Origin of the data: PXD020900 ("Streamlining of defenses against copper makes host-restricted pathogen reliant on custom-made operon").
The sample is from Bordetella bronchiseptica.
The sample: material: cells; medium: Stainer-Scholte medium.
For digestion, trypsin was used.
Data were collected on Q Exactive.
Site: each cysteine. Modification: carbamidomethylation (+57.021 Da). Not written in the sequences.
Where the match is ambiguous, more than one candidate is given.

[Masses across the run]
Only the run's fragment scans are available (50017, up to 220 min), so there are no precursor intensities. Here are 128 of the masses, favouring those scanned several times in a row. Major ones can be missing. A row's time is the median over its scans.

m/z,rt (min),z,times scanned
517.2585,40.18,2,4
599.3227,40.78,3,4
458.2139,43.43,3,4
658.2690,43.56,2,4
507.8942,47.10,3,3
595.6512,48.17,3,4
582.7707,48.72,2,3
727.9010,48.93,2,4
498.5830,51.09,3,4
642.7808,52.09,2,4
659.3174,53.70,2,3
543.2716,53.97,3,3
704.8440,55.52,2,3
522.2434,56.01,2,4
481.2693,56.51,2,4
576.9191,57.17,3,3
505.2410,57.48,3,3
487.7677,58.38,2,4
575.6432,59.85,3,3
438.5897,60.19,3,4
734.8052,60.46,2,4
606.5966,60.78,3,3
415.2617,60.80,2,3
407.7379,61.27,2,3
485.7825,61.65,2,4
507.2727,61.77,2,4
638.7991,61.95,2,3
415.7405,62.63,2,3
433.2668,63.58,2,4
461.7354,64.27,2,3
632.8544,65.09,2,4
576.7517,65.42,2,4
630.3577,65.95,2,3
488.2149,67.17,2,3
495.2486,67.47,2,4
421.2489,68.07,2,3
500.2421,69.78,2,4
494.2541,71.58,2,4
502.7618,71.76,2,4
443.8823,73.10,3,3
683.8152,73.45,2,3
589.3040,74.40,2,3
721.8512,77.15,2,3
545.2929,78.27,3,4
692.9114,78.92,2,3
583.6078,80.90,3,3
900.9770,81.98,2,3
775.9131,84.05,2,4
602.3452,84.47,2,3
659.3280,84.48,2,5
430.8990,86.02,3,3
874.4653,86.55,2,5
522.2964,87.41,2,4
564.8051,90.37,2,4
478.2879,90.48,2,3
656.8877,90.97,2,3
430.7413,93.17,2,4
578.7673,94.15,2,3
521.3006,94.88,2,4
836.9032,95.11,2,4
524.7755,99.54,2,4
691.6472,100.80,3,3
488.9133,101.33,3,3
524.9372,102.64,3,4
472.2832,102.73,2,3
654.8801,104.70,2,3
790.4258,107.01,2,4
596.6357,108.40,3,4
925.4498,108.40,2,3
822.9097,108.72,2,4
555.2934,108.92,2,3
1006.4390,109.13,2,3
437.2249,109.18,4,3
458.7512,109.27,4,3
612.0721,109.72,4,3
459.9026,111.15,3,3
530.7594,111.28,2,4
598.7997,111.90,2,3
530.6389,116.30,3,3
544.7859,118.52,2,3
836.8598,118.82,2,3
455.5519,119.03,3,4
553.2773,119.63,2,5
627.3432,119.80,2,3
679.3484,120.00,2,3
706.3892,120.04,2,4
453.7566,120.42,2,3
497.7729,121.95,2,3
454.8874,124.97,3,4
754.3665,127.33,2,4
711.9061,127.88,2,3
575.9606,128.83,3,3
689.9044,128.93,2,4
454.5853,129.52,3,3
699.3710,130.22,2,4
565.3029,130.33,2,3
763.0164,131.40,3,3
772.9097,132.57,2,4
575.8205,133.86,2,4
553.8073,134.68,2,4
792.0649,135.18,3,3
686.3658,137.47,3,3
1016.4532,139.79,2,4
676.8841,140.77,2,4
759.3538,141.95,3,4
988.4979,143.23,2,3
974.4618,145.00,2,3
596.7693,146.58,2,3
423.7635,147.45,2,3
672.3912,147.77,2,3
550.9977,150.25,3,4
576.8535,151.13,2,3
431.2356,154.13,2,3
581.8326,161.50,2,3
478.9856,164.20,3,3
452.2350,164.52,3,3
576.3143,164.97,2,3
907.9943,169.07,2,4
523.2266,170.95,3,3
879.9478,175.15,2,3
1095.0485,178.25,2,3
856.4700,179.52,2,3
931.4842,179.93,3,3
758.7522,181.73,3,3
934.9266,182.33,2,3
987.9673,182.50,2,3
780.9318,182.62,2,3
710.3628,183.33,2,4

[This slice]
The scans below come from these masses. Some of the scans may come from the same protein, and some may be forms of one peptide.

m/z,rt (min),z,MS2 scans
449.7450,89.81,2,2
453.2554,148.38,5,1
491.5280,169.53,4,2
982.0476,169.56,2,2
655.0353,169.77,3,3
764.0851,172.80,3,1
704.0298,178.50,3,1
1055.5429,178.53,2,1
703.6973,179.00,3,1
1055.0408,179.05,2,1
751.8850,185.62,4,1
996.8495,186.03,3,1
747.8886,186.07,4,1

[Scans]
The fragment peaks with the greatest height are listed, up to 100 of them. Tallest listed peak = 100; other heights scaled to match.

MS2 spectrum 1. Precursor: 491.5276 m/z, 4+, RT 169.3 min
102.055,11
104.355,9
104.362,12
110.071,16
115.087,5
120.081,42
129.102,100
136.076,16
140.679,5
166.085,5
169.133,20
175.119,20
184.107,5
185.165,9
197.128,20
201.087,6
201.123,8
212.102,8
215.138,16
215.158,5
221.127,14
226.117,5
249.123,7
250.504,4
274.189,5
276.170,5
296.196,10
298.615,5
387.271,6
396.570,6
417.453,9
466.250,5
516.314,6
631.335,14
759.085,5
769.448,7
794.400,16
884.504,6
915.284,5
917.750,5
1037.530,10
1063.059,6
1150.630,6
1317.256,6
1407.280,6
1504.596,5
Leading candidate: IEFKPVVIDKYDEIVR - 99%
Marked peaks: 102.055 = immonium E | 120.081 = immonium F | 136.076 = immonium Y | 175.119 = y1 | 215.138 = a2 | 274.189 = y2 | 296.196 = PVV internal | 387.271 = y3 | 516.314 = y4 | 631.335 = y5 | 794.400 = y6 | 1037.530 = y8 | 1150.630 = y9

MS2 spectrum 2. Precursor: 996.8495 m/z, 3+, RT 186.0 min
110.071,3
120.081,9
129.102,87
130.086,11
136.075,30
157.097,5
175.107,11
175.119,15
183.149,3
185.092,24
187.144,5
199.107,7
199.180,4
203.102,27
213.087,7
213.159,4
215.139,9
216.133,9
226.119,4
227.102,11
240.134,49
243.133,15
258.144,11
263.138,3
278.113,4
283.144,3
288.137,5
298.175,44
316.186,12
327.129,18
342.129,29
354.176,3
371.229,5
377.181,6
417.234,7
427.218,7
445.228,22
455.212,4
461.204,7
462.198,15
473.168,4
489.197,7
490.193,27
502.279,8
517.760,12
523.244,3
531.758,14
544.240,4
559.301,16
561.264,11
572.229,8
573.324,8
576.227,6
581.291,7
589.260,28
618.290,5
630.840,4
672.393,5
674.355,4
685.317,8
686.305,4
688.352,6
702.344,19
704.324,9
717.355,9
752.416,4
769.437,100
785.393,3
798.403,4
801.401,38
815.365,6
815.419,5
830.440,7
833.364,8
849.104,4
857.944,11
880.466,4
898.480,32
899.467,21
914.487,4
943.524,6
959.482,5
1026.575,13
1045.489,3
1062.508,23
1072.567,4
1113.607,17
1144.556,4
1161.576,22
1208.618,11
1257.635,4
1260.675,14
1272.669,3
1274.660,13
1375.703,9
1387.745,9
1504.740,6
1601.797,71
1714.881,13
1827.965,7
Leading candidate: TTLEKPDNYVILPEDFSKEPLGPMVR - 99%
Marked peaks: 120.081 = immonium F | 136.075 = immonium Y | 175.107 = a2 | 175.119 = y1 | 185.092 = b2-H2O | 187.144 = TL-CO internal | 199.107 = PE-CO internal | 203.102 = b2 | 213.087 = PD internal | 213.159 = VI internal | 215.139 = TL internal | 216.133 = SK internal | 227.102 = PE internal | 240.134 = EK-H2O internal | 243.133 = y4-NH3^2 | 258.144 = EK internal | 263.138 = YV internal | 278.113 = NY internal | 298.175 = b3-H2O | 316.186 = b3 | 327.129 = PDN internal | 342.129 = PED internal | 371.229 = LEK internal | 377.181 = NYV internal | 417.234 = a4 | 427.218 = b4-H2O | 445.228 = b4 | 455.212 = LPED internal | 489.197 = PEDF internal | 490.193 = PDNY internal | 502.279 = y4 | 523.244 = b9-NH3^2 | 531.758 = b9^2 | 559.301 = y5 | 573.324 = b5 | 576.227 = PEDFS internal | 581.291 = b10^2 | 589.260 = PDNYV internal | 630.840 = y11^2 | 688.352 = y12^2 | 702.344 = PDNYVI internal | 704.324 = PEDFSK internal | 752.416 = y7-NH3 | 769.437 = y7 | 801.401 = y14^2 | 857.944 = y15^2 | 880.466 = y8-H2O | 898.480 = y8 | 914.487 = y16^2 | 1026.575 = y9 | 1045.489 = b9-NH3 | 1062.508 = b9 | 1113.607 = y10 | 1144.556 = b10-NH3 | 1161.576 = b10 | 1208.618 = y21^2 | 1257.635 = b11-NH3 | 1260.675 = y11 | 1272.669 = y22^2 | 1274.660 = b11 | 1375.703 = y12 | 1387.745 = b12 | 1504.740 = y13 | 1601.797 = y14 | 1714.881 = y15 | 1827.965 = y16

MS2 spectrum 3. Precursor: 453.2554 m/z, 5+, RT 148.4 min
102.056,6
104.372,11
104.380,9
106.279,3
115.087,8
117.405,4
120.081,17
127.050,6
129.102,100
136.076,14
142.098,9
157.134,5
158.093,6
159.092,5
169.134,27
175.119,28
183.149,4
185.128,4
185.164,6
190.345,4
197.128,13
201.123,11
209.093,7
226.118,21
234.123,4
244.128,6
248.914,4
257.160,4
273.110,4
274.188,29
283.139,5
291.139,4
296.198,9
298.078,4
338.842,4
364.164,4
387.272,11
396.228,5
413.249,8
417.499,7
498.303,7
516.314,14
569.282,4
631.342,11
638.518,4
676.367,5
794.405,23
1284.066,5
Compared with scan 1, this peptide measures about 299.16 Da heavier. Shared peaks include that scan's y1, y2, y3, y4, y5 and y6.
Leading candidate: GNKIEFKPVVIDKYDEIVR - 90%
Marked peaks: 102.056 = immonium E | 120.081 = immonium F | 136.076 = immonium Y | 158.093 = y1-NH3 | 175.119 = y1 | 257.160 = y2-NH3 | 274.188 = y2 | 283.139 = b3-NH3 | 296.198 = PVV internal | 387.272 = y3 | 396.228 = b4-NH3 | 413.249 = b4 | 498.303 = y4-H2O | 516.314 = y4 | 631.342 = y5 | 794.405 = y6

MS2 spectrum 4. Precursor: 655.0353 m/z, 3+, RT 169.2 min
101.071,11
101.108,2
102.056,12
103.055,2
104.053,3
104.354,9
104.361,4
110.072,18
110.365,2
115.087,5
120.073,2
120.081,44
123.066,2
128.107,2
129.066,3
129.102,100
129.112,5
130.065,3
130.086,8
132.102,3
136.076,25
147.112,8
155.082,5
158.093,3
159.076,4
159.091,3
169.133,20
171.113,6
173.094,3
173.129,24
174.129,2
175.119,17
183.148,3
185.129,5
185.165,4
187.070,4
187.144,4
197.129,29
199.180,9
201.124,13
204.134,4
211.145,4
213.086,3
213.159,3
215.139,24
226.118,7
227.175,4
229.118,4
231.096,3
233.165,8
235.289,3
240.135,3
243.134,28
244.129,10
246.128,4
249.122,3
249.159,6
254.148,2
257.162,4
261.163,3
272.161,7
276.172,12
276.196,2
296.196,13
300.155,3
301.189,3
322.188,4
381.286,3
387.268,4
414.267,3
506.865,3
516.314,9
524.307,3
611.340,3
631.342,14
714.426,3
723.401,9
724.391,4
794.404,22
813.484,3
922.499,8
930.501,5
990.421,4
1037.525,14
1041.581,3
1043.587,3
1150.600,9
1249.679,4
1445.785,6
The same neutral mass as scan 1, at another charge and at about the same time. The peaks in common include that scan's y1, y3, y4, y5, y6 and y8.
Leading candidate: IEFKPVVIDKYDEIVR - 99%
Marked peaks: 101.108 = immonium K | 102.056 = immonium E | 120.081 = immonium F | 129.112 = immonium R | 136.076 = immonium Y | 158.093 = y1-NH3 | 175.119 = y1 | 215.139 = a2 | 243.134 = b2 | 257.162 = y2-NH3 | 296.196 = PVV internal | 387.268 = y3 | 516.314 = y4 | 524.307 = PVVID internal | 631.342 = y5 | 714.426 = b6 | 723.401 = y12^2 | 724.391 = b12^2 | 794.404 = y6 | 813.484 = b7 | 922.499 = y7 | 1037.525 = y8 | 1150.600 = y9 | 1249.679 = y10 | 1445.785 = y12

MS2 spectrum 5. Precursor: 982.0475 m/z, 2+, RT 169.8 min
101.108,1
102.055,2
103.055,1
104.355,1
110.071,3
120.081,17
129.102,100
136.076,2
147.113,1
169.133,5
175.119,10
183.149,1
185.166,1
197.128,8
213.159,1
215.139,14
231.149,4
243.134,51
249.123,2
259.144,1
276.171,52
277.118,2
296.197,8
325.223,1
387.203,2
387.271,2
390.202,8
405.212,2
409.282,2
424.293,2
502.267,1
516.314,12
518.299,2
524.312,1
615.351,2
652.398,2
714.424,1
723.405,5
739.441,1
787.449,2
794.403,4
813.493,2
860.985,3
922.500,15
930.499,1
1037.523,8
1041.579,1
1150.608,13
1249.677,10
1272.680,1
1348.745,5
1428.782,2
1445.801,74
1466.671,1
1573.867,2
The same neutral mass as scan 1, at another charge. Recurring here: that scan's y1, y3, y4, y6, y8 and y9.
Leading candidate: IEFKPVVIDKYDEIVR - 99%
Marked peaks: 101.108 = immonium K | 102.055 = immonium E | 120.081 = immonium F | 136.076 = immonium Y | 169.133 = PV-CO internal | 175.119 = y1 | 185.166 = VI-CO internal | 197.128 = PV internal | 213.159 = VI internal | 215.139 = a2 | 243.134 = b2 | 249.123 = EF-CO internal | 276.171 = FK internal | 277.118 = EF internal | 296.197 = PVV internal | 325.223 = KPV internal | 387.203 = EFK-H2O internal | 387.271 = y3 | 390.202 = b3 | 405.212 = EFK internal | 409.282 = PVVI internal | 424.293 = KPVV internal | 502.267 = EFKP internal | 516.314 = y4 | 518.299 = b4 | 615.351 = b5 | 652.398 = PVVIDK internal | 714.424 = b6 | 723.405 = y12^2 | 787.449 = y13^2 | 794.403 = y6 | 813.493 = b7 | 860.985 = y14^2 | 922.500 = y7 | 1037.523 = y8 | 1150.608 = y9 | 1249.677 = y10 | 1348.745 = y11 | 1428.782 = y12-NH3 | 1445.801 = y12

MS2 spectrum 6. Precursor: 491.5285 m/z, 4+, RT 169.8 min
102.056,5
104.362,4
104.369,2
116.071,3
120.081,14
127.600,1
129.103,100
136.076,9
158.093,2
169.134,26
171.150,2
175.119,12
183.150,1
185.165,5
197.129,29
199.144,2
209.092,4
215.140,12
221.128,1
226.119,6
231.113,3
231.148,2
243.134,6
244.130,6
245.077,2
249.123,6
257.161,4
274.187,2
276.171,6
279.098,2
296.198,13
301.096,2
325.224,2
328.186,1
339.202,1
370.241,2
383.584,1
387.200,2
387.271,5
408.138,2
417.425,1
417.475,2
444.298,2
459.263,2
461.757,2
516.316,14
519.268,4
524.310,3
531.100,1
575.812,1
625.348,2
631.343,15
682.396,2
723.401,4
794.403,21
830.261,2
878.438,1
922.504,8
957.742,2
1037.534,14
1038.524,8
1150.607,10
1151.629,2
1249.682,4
The same neutral mass as scan 4, in a different charge state. The peaks in common include scan 4's y4, y5, y6, y7, y8, y9, y10 and y12^2.
Leading candidate: IEFKPVVIDKYDEIVR - 99%
Marked peaks: 102.056 = immonium E | 120.081 = immonium F | 136.076 = immonium Y | 158.093 = y1-NH3 | 175.119 = y1 | 215.140 = a2 | 243.134 = b2 | 257.161 = y2-NH3 | 274.187 = y2 | 296.198 = PVV internal | 325.224 = KPV internal | 328.186 = VID internal | 370.241 = y3-NH3 | 387.271 = y3 | 461.757 = y7^2 | 516.316 = y4 | 519.268 = y8^2 | 524.310 = PVVID internal | 575.812 = y9^2 | 625.348 = y10^2 | 631.343 = y5 | 723.401 = y12^2 | 794.403 = y6 | 922.504 = y7 | 1037.534 = y8 | 1150.607 = y9 | 1249.682 = y10

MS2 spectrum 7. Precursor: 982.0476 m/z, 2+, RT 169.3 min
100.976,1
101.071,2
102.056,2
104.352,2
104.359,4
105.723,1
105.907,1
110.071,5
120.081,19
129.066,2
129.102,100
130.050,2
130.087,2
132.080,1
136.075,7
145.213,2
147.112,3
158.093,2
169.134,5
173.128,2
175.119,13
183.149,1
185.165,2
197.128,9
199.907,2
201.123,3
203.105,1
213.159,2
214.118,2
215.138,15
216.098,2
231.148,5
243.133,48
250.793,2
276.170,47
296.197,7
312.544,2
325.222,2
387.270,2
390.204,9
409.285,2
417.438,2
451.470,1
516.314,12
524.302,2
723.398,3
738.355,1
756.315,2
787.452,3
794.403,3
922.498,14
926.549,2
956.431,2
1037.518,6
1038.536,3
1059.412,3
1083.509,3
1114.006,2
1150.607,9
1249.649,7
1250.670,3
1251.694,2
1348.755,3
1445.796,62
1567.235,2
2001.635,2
The same precursor as scan 5. The peaks in common include scan 5's y6, y7, y8, y9, y11, y12, y12^2 and y13^2.
Leading candidate: IEFKPVVIDKYDEIVR - 99%
Marked peaks: 102.056 = immonium E | 120.081 = immonium F | 136.075 = immonium Y | 158.093 = y1-NH3 | 169.134 = PV-CO internal | 175.119 = y1 | 185.165 = VI-CO internal | 197.128 = PV internal | 213.159 = VI internal | 215.138 = a2 | 243.133 = b2 | 276.170 = FK internal | 296.197 = PVV internal | 325.222 = KPV internal | 387.270 = y3 | 390.204 = b3 | 516.314 = y4 | 723.398 = y12^2 | 787.452 = y13^2 | 794.403 = y6 | 922.498 = y7 | 1037.518 = y8 | 1150.607 = y9 | 1348.755 = y11 | 1445.796 = y12

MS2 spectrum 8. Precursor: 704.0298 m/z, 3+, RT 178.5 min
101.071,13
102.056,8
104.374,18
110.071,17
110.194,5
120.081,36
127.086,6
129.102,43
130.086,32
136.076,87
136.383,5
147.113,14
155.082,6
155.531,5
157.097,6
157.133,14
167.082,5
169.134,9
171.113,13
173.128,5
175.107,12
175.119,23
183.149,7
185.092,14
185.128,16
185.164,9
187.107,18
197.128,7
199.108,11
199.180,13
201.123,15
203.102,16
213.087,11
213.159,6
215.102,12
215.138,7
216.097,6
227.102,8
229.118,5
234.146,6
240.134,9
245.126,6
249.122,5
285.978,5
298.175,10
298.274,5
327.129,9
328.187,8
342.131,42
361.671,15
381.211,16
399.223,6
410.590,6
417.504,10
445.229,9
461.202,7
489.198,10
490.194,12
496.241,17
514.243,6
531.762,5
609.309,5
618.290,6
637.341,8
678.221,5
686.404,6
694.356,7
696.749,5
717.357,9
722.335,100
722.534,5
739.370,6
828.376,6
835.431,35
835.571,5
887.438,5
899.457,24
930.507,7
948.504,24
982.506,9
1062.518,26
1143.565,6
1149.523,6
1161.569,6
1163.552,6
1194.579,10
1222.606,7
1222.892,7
Leading candidate: TTLEKPDNYVILPEDFSK selected as M+1 - 99%
Marked peaks: 102.056 = immonium E | 120.081 = immonium F | 129.102 = y1-H2O | 130.086 = y1-NH3 | 136.076 = immonium Y | 147.113 = y1 | 175.107 = a2 | 185.092 = b2-H2O | 185.164 = VI-CO internal | 197.128 = TL-H2O internal | 199.108 = PE-CO internal | 203.102 = b2 | 213.087 = PD internal | 213.159 = VI internal | 215.138 = TL internal | 227.102 = PE internal | 234.146 = y2 | 298.175 = b3-H2O | 327.129 = PDN internal | 342.131 = PED internal | 361.671 = y6^2 | 381.211 = y3 | 445.229 = b4 | 489.198 = PEDF internal | 490.194 = PDNY internal | 496.241 = y4 | 531.762 = b9^2 | 722.335 = y6 | 835.431 = y7 | 899.457 = b8 | 930.507 = y8-H2O | 948.504 = y8 | 1062.518 = b9 | 1143.565 = b10-H2O | 1161.569 = b10

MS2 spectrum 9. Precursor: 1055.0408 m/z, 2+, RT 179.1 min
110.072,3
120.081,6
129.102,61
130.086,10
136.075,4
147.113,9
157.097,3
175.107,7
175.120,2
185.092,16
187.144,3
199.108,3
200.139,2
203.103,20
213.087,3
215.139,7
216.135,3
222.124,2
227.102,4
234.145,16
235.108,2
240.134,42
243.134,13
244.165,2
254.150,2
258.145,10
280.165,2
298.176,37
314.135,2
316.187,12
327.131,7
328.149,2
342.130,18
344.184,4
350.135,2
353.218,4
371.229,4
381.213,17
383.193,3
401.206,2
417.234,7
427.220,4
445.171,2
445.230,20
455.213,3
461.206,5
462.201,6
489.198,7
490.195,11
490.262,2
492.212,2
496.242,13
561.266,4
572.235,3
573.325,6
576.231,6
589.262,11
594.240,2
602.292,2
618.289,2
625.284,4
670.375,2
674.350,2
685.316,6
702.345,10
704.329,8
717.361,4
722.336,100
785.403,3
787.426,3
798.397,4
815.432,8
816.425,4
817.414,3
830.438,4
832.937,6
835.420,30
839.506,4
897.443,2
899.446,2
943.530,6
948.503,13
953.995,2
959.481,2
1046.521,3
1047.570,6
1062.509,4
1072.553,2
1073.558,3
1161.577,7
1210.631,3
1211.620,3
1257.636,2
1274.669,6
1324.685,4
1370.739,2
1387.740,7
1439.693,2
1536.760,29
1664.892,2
Against scan 2, this peptide measures about 879.46 Da lighter. Shared peaks include that scan's b2, b3, b4, b5, b9, b10, b11 and b12. Shifted by that mass: that scan's y9 to 147.113 (y1 here), y10 to 234.145 (y2 here), y11 to 381.213 (y3 here), y12 to 496.242 (y4 here), y13 to 625.284 (y5 here).
Leading candidate: TTLEKPDNYVILPEDFSK - 99%
Marked peaks: 120.081 = immonium F | 129.102 = y1-H2O | 130.086 = y1-NH3 | 136.075 = immonium Y | 147.113 = y1 | 175.107 = a2 | 185.092 = b2-H2O | 187.144 = TL-CO internal | 199.108 = PE-CO internal | 203.103 = b2 | 213.087 = PD internal | 215.139 = TL internal | 216.135 = y2-H2O | 227.102 = PE internal | 234.145 = y2 | 235.108 = FS internal | 240.134 = EK-H2O internal | 243.134 = LE internal | 258.145 = EK internal | 298.176 = b3-H2O | 316.187 = b3 | 327.131 = PDN internal | 342.130 = PED internal | 344.184 = TLE internal | 350.135 = DFS internal | 353.218 = LEK-H2O internal | 371.229 = LEK internal | 381.213 = y3 | 417.234 = a4 | 427.220 = b4-H2O | 445.230 = b4 | 455.213 = LPED internal | 489.198 = PEDF internal | 490.195 = PDNY internal | 492.212 = DNYV internal | 496.242 = y4 | 573.325 = b5 | 576.231 = PEDFS internal | 589.262 = PDNYV internal | 625.284 = y5 | 670.375 = b6 | 702.345 = PDNYVI internal | 704.329 = y6-H2O | 722.336 = y6 | 785.403 = b7 | 817.414 = y7-H2O | 832.937 = y14^2 | 835.420 = y7 | 897.443 = y15^2 | 899.446 = b8 | 948.503 = y8 | 953.995 = y16^2 | 1046.521 = precursor-NH3^2 | 1047.570 = y9 | 1062.509 = b9 | 1161.577 = b10 | 1210.631 = y10 | 1257.636 = b11-NH3 | 1274.669 = b11 | 1324.685 = y11 | 1387.740 = b12 | 1439.693 = y12 | 1536.760 = y13

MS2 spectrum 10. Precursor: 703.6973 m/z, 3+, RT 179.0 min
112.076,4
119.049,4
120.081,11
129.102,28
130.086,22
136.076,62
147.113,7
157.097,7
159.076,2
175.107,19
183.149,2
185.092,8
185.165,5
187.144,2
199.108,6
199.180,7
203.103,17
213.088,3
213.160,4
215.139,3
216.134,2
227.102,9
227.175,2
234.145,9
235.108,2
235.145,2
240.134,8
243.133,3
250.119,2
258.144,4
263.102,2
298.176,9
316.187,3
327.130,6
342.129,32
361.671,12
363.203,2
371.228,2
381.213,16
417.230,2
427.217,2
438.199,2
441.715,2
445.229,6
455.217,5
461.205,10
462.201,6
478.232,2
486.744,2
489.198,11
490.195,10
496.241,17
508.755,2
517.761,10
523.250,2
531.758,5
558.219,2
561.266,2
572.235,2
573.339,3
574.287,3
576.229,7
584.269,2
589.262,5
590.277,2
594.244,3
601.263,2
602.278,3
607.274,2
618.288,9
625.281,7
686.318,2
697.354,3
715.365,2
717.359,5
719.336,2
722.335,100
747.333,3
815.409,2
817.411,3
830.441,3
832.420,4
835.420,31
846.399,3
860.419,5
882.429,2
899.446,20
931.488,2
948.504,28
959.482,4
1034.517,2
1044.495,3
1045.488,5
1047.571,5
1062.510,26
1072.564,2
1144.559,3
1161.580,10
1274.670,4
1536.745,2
Same neutral mass as scan 9, at another charge and at about the same time. The peaks in common include scan 9's y3, y4, y5, y6, y7, y8, y9 and y13.
Leading candidate: TTLEKPDNYVILPEDFSK - 99%
Marked peaks: 120.081 = immonium F | 129.102 = y1-H2O | 130.086 = y1-NH3 | 136.076 = immonium Y | 147.113 = y1 | 175.107 = a2 | 185.092 = b2-H2O | 185.165 = VI-CO internal | 187.144 = TL-CO internal | 199.108 = PE-CO internal | 199.180 = IL-CO internal | 203.103 = b2 | 213.088 = PD internal | 213.160 = VI internal | 215.139 = TL internal | 216.134 = y2-H2O | 227.102 = PE internal | 227.175 = IL internal | 234.145 = y2 | 235.108 = FS internal | 235.145 = y2 isotope | 240.134 = EK-H2O internal | 243.133 = LE internal | 258.144 = EK internal | 263.102 = DF internal | 298.176 = b3-H2O | 316.187 = b3 | 327.130 = PDN internal | 342.129 = PED internal | 361.671 = y6^2 | 363.203 = y3-H2O | 371.228 = LEK internal | 381.213 = y3 | 427.217 = b4-H2O | 441.715 = b8-NH3^2 | 445.229 = b4 | 455.217 = LPED internal | 478.232 = y4-H2O | 489.198 = PEDF internal | 490.195 = PDNY internal | 496.241 = y4 | 523.250 = b9-NH3^2 | 531.758 = b9^2 | 576.229 = PEDFS internal | 589.262 = PDNYV internal | 607.274 = y5-H2O | 625.281 = y5 | 722.335 = y6 | 817.411 = y7-H2O | 835.420 = y7 | 899.446 = b8 | 948.504 = y8 | 1034.517 = a9 | 1044.495 = b9-H2O | 1045.488 = b9-NH3 | 1047.571 = y9 | 1062.510 = b9 | 1144.559 = b10-NH3 | 1161.580 = b10 | 1274.670 = b11 | 1536.745 = y13

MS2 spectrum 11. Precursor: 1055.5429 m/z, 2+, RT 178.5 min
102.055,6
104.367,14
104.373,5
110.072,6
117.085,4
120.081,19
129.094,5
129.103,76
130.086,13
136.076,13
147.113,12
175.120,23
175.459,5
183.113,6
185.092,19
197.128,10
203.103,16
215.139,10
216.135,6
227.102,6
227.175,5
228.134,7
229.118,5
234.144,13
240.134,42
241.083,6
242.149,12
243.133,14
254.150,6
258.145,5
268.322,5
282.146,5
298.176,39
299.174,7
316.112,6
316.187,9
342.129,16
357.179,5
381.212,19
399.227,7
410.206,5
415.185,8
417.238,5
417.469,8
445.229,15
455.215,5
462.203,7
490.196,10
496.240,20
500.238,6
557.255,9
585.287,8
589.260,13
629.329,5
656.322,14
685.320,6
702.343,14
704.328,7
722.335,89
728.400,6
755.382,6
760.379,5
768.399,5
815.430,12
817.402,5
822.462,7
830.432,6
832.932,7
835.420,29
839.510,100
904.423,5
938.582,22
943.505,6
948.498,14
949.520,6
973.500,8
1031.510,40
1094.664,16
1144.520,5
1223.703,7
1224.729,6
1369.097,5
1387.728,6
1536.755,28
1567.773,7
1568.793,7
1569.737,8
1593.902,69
Leading candidate: TTLEKPDNYVILPEDFSK selected as M+1 - 99%
Marked peaks: 102.055 = immonium E | 120.081 = immonium F | 129.103 = y1-H2O | 130.086 = y1-NH3 | 136.076 = immonium Y | 147.113 = y1 | 185.092 = b2-H2O | 203.103 = b2 | 216.135 = y2-H2O | 234.144 = y2 | 298.176 = b3-H2O | 316.187 = b3 | 342.129 = PED internal | 381.212 = y3 | 445.229 = b4 | 455.215 = LPED internal | 490.196 = PDNY internal | 496.240 = y4 | 589.260 = PDNYV internal | 702.343 = PDNYVI internal | 704.328 = y6-H2O | 722.335 = y6 | 817.402 = y7-H2O | 832.932 = y14^2 | 835.420 = y7 | 948.498 = y8 | 1536.755 = y13

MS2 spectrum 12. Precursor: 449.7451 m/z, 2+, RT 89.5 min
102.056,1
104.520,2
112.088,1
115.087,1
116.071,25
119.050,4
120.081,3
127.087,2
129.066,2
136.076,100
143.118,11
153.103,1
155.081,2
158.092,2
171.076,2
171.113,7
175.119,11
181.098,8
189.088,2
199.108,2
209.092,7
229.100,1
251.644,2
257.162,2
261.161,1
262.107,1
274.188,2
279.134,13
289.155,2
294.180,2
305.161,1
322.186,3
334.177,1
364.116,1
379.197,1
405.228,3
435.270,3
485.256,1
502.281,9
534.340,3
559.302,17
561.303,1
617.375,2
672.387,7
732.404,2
Compared with scan 2, this peptide measures about 2090.05 Da lighter. Shared peaks include that scan's y1, y4 and y5.
Leading candidate: EPLGPMVR - 99%
Marked peaks: 102.056 = a1 | 112.088 = immonium R-NH3 | 158.092 = y1-NH3 | 175.119 = y1 | 199.108 = a2 | 209.092 = b2-H2O | 251.644 = y4^2 | 257.162 = y2-NH3 | 274.188 = y2 | 379.197 = b4-H2O | 405.228 = y3 | 485.256 = y4-NH3 | 502.281 = y4 | 559.302 = y5 | 672.387 = y6

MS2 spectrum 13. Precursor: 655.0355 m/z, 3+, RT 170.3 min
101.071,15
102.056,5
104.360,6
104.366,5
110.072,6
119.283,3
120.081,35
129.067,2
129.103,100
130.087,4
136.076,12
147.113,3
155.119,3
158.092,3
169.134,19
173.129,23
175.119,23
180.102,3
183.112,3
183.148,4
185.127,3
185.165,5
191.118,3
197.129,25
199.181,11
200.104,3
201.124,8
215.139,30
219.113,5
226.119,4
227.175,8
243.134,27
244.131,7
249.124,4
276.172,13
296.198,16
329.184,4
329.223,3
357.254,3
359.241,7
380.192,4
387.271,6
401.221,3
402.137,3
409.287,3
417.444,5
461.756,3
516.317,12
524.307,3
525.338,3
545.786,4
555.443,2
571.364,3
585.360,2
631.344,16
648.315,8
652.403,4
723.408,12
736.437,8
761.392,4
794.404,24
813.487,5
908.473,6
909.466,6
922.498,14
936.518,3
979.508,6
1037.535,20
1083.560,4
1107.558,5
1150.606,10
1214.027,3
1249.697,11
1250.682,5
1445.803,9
The same neutral mass as scan 6, in a different charge state. Recurring here: scan 6's y5, y6, y7, y7^2, y8, y9, y10 and y12^2.
Leading candidate: IEFKPVVIDKYDEIVR - 99%
Marked peaks: 102.056 = immonium E | 120.081 = immonium F | 136.076 = immonium Y | 158.092 = y1-NH3 | 175.119 = y1 | 215.139 = a2 | 243.134 = b2 | 296.198 = PVV internal | 387.271 = y3 | 461.756 = y7^2 | 516.317 = y4 | 524.307 = PVVID internal | 585.360 = b10^2 | 631.344 = y5 | 652.403 = PVVIDK internal | 723.408 = y12^2 | 794.404 = y6 | 813.487 = b7 | 922.498 = y7 | 1037.535 = y8 | 1150.606 = y9 | 1249.697 = y10 | 1445.803 = y12

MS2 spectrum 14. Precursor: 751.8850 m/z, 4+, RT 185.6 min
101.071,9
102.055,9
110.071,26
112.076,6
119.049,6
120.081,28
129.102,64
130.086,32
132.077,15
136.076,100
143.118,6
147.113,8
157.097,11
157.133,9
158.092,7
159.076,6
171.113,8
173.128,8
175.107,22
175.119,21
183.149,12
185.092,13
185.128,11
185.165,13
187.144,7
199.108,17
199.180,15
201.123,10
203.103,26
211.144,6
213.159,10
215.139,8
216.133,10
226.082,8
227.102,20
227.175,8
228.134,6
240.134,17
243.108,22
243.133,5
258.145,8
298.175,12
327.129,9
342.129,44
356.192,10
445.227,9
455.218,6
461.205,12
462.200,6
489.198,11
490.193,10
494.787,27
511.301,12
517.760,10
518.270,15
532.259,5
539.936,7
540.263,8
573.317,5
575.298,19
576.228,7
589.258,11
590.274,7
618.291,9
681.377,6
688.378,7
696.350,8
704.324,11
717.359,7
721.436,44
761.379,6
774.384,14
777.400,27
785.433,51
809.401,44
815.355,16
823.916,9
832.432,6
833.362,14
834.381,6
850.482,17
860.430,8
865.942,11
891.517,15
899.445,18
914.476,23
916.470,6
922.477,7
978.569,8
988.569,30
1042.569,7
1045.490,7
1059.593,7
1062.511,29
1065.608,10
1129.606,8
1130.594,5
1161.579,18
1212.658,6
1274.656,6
Relative to scan 2, the neutral mass is about 15.98 Da heavier. Recurring here: scan 2's b2, b4, b5, b9, b10, b11 and y1. Moved by the same mass: scan 2's y4 to 518.270, y5 to 575.298, y7 to 785.433, y8 to 914.476, y9 to 1042.569.
Leading candidate: TTLEKPDNYVILPEDFSKEPLGPM(ox)VR - 99%
Marked peaks: 102.055 = immonium E | 120.081 = immonium F | 136.076 = immonium Y | 158.092 = y1-NH3 | 175.107 = a2 | 175.119 = y1 | 185.092 = b2-H2O | 203.103 = b2 | 298.175 = b3-H2O | 327.129 = PDN internal | 342.129 = PED internal | 445.227 = b4 | 489.198 = PEDF internal | 490.193 = PDNY internal | 511.301 = y5-CH4SO | 518.270 = y4 | 539.936 = y14^3 | 573.317 = b5 | 575.298 = y5 | 576.228 = PEDFS internal | 589.258 = PDNYV internal | 688.378 = y6 | 696.350 = y12^2 | 704.324 = PEDFSK internal | 721.436 = y7-CH4SO | 777.400 = y14-CH4SO^2 | 785.433 = y7 | 809.401 = y14^2 | 850.482 = y8-CH4SO | 865.942 = y15^2 | 899.445 = b8 | 914.476 = y8 | 922.477 = y16^2 | 978.569 = y9-CH4SO | 1042.569 = y9 | 1045.490 = b9-NH3 | 1062.511 = b9 | 1065.608 = y10-CH4SO | 1129.606 = y10 | 1161.579 = b10 | 1274.656 = b11

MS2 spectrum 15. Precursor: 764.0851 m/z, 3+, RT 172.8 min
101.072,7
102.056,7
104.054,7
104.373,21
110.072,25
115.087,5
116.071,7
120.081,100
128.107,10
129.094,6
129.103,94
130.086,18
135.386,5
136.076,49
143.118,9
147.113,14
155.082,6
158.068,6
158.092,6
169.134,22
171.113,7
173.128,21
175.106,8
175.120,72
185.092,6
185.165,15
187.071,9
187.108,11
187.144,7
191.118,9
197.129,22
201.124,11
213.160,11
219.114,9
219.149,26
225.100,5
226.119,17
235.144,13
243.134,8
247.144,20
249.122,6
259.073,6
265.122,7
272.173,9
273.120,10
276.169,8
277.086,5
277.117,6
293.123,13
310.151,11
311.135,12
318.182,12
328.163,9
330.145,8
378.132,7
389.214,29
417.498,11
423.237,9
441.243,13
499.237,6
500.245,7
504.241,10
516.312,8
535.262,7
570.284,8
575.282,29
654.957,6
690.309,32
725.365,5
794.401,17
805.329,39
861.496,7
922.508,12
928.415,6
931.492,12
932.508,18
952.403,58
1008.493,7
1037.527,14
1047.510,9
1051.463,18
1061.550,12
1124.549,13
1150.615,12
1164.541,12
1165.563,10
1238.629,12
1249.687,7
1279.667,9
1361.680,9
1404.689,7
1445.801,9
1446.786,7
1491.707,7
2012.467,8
Compared with scan 3, this peptide measures about 27.99 Da heavier. Recurring here: scan 3's y1, y4 and y6. Moved by the same mass: that scan's b4 to 441.243.
Leading candidate: (fo)-GNKIEFKPVVIDKYDEIVR - 85%
Marked peaks: 102.056 = immonium E | 120.081 = immonium F | 136.076 = immonium Y | 158.092 = y1-NH3 | 175.120 = y1 | 310.151 = b3-H2O | 311.135 = b3-NH3 | 328.163 = b3 | 423.237 = b7^2 | 441.243 = b4 | 516.312 = y4 | 570.284 = b5 | 794.401 = y6 | 922.508 = y7 | 1037.527 = y8 | 1150.615 = y9 | 1249.687 = y10 | 1445.801 = y12

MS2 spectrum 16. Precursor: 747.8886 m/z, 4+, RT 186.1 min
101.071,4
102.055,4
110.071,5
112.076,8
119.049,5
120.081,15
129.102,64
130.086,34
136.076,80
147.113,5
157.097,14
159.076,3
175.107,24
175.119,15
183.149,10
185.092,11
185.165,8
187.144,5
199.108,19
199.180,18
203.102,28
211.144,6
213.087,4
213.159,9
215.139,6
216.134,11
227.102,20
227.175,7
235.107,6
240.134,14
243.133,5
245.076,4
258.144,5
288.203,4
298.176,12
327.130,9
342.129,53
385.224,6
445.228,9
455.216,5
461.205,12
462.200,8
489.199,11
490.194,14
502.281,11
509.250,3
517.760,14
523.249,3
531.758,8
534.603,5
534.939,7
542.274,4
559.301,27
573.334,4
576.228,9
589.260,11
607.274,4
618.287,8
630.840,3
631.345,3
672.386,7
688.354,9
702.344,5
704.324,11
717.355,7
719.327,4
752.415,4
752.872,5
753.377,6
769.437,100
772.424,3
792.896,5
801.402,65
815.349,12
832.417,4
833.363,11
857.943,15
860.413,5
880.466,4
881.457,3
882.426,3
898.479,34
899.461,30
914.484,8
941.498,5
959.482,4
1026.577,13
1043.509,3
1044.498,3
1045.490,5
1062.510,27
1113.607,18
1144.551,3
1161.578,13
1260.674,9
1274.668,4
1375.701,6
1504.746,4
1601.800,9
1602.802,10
The same neutral mass as scan 2, at another charge and at about the same time. Shared peaks include that scan's y11^2, y12, y12^2, y13, y14, y14^2, y15^2 and y16^2.
Leading candidate: TTLEKPDNYVILPEDFSKEPLGPMVR - 99%
Marked peaks: 102.055 = immonium E | 120.081 = immonium F | 136.076 = immonium Y | 175.107 = a2 | 175.119 = y1 | 183.149 = LP-CO internal | 185.092 = b2-H2O | 185.165 = VI-CO internal | 187.144 = TL-CO internal | 199.108 = PE-CO internal | 199.180 = IL-CO internal | 203.102 = b2 | 211.144 = LP internal | 213.087 = PD internal | 213.159 = VI internal | 215.139 = TL internal | 216.134 = SK internal | 227.102 = PE internal | 227.175 = IL internal | 235.107 = FS internal | 240.134 = EK-H2O internal | 243.133 = y4-NH3^2 | 245.076 = ED internal | 258.144 = EK internal | 298.176 = b3-H2O | 327.130 = PDN internal | 342.129 = PED internal | 385.224 = y7^2 | 445.228 = b4 | 455.216 = LPED internal | 489.199 = PEDF internal | 490.194 = PDNY internal | 502.281 = y4 | 523.249 = b9-NH3^2 | 531.758 = b9^2 | 534.603 = y14^3 | 534.939 = y14^3 isotope | 542.274 = y5-NH3 | 559.301 = y5 | 576.228 = PEDFS internal | 589.260 = PDNYV internal | 630.840 = y11^2 | 631.345 = y11^2 isotope | 672.386 = y6 | 688.354 = y12^2 | 702.344 = PDNYVI internal | 704.324 = PEDFSK internal | 752.415 = y7-NH3 | 752.872 = y13^2 | 753.377 = y13^2 isotope | 769.437 = y7 | 792.896 = y14-NH3^2 | 801.402 = y14^2 | 857.943 = y15^2 | 880.466 = y8-H2O | 881.457 = y8-NH3 | 882.426 = b8-NH3 | 898.479 = y8 | 914.484 = y16^2 | 1026.577 = y9 | 1044.498 = b9-H2O | 1045.490 = b9-NH3 | 1062.510 = b9 | 1113.607 = y10 | 1144.551 = b10-NH3 | 1161.578 = b10 | 1260.674 = y11 | 1274.668 = b11 | 1375.701 = y12 | 1504.746 = y13 | 1601.800 = y14 | 1602.802 = y14 isotope

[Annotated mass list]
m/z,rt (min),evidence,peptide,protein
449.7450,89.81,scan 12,EPLGPMVR,General L-amino acid-binding periplasmic protein AapJ (A0ABR4RI95)
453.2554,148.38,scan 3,GNKIEFKPVVIDKYDEIVR,General L-amino acid-binding periplasmic protein AapJ (A0ABR4RI95)
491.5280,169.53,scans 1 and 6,IEFKPVVIDKYDEIVR,General L-amino acid-binding periplasmic protein AapJ (A0ABR4RI95)
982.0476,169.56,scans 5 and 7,IEFKPVVIDKYDEIVR,General L-amino acid-binding periplasmic protein AapJ (A0ABR4RI95)
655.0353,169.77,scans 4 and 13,IEFKPVVIDKYDEIVR,General L-amino acid-binding periplasmic protein AapJ (A0ABR4RI95)
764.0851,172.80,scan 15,(fo)-GNKIEFKPVVIDKYDEIVR,General L-amino acid-binding periplasmic protein AapJ (A0ABR4RI95)
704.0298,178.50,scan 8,TTLEKPDNYVILPEDFSK selected as M+1,General L-amino acid-binding periplasmic protein AapJ (A0ABR4RI95)
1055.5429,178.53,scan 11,TTLEKPDNYVILPEDFSK selected as M+1,General L-amino acid-binding periplasmic protein AapJ (A0ABR4RI95)
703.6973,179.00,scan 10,TTLEKPDNYVILPEDFSK,General L-amino acid-binding periplasmic protein AapJ (A0ABR4RI95)
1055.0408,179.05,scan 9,TTLEKPDNYVILPEDFSK,General L-amino acid-binding periplasmic protein AapJ (A0ABR4RI95)
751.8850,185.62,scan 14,TTLEKPDNYVILPEDFSKEPLGPM(ox)VR,General L-amino acid-binding periplasmic protein AapJ (A0ABR4RI95)
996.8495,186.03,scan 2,TTLEKPDNYVILPEDFSKEPLGPMVR,General L-amino acid-binding periplasmic protein AapJ (A0ABR4RI95)
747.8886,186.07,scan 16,TTLEKPDNYVILPEDFSKEPLGPMVR,General L-amino acid-binding periplasmic protein AapJ (A0ABR4RI95)

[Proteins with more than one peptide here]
- Scans 1, 2, 3, 4, 5, 6, 7, 8, 9, 10, 11, 12, 13, 14, 15 and 16: 5 peptides of General L-amino acid-binding periplasmic protein AapJ (aapJ_2, A0ABR4RI95). These scans cover residues 165-183 and 205-230 of its 338 residues.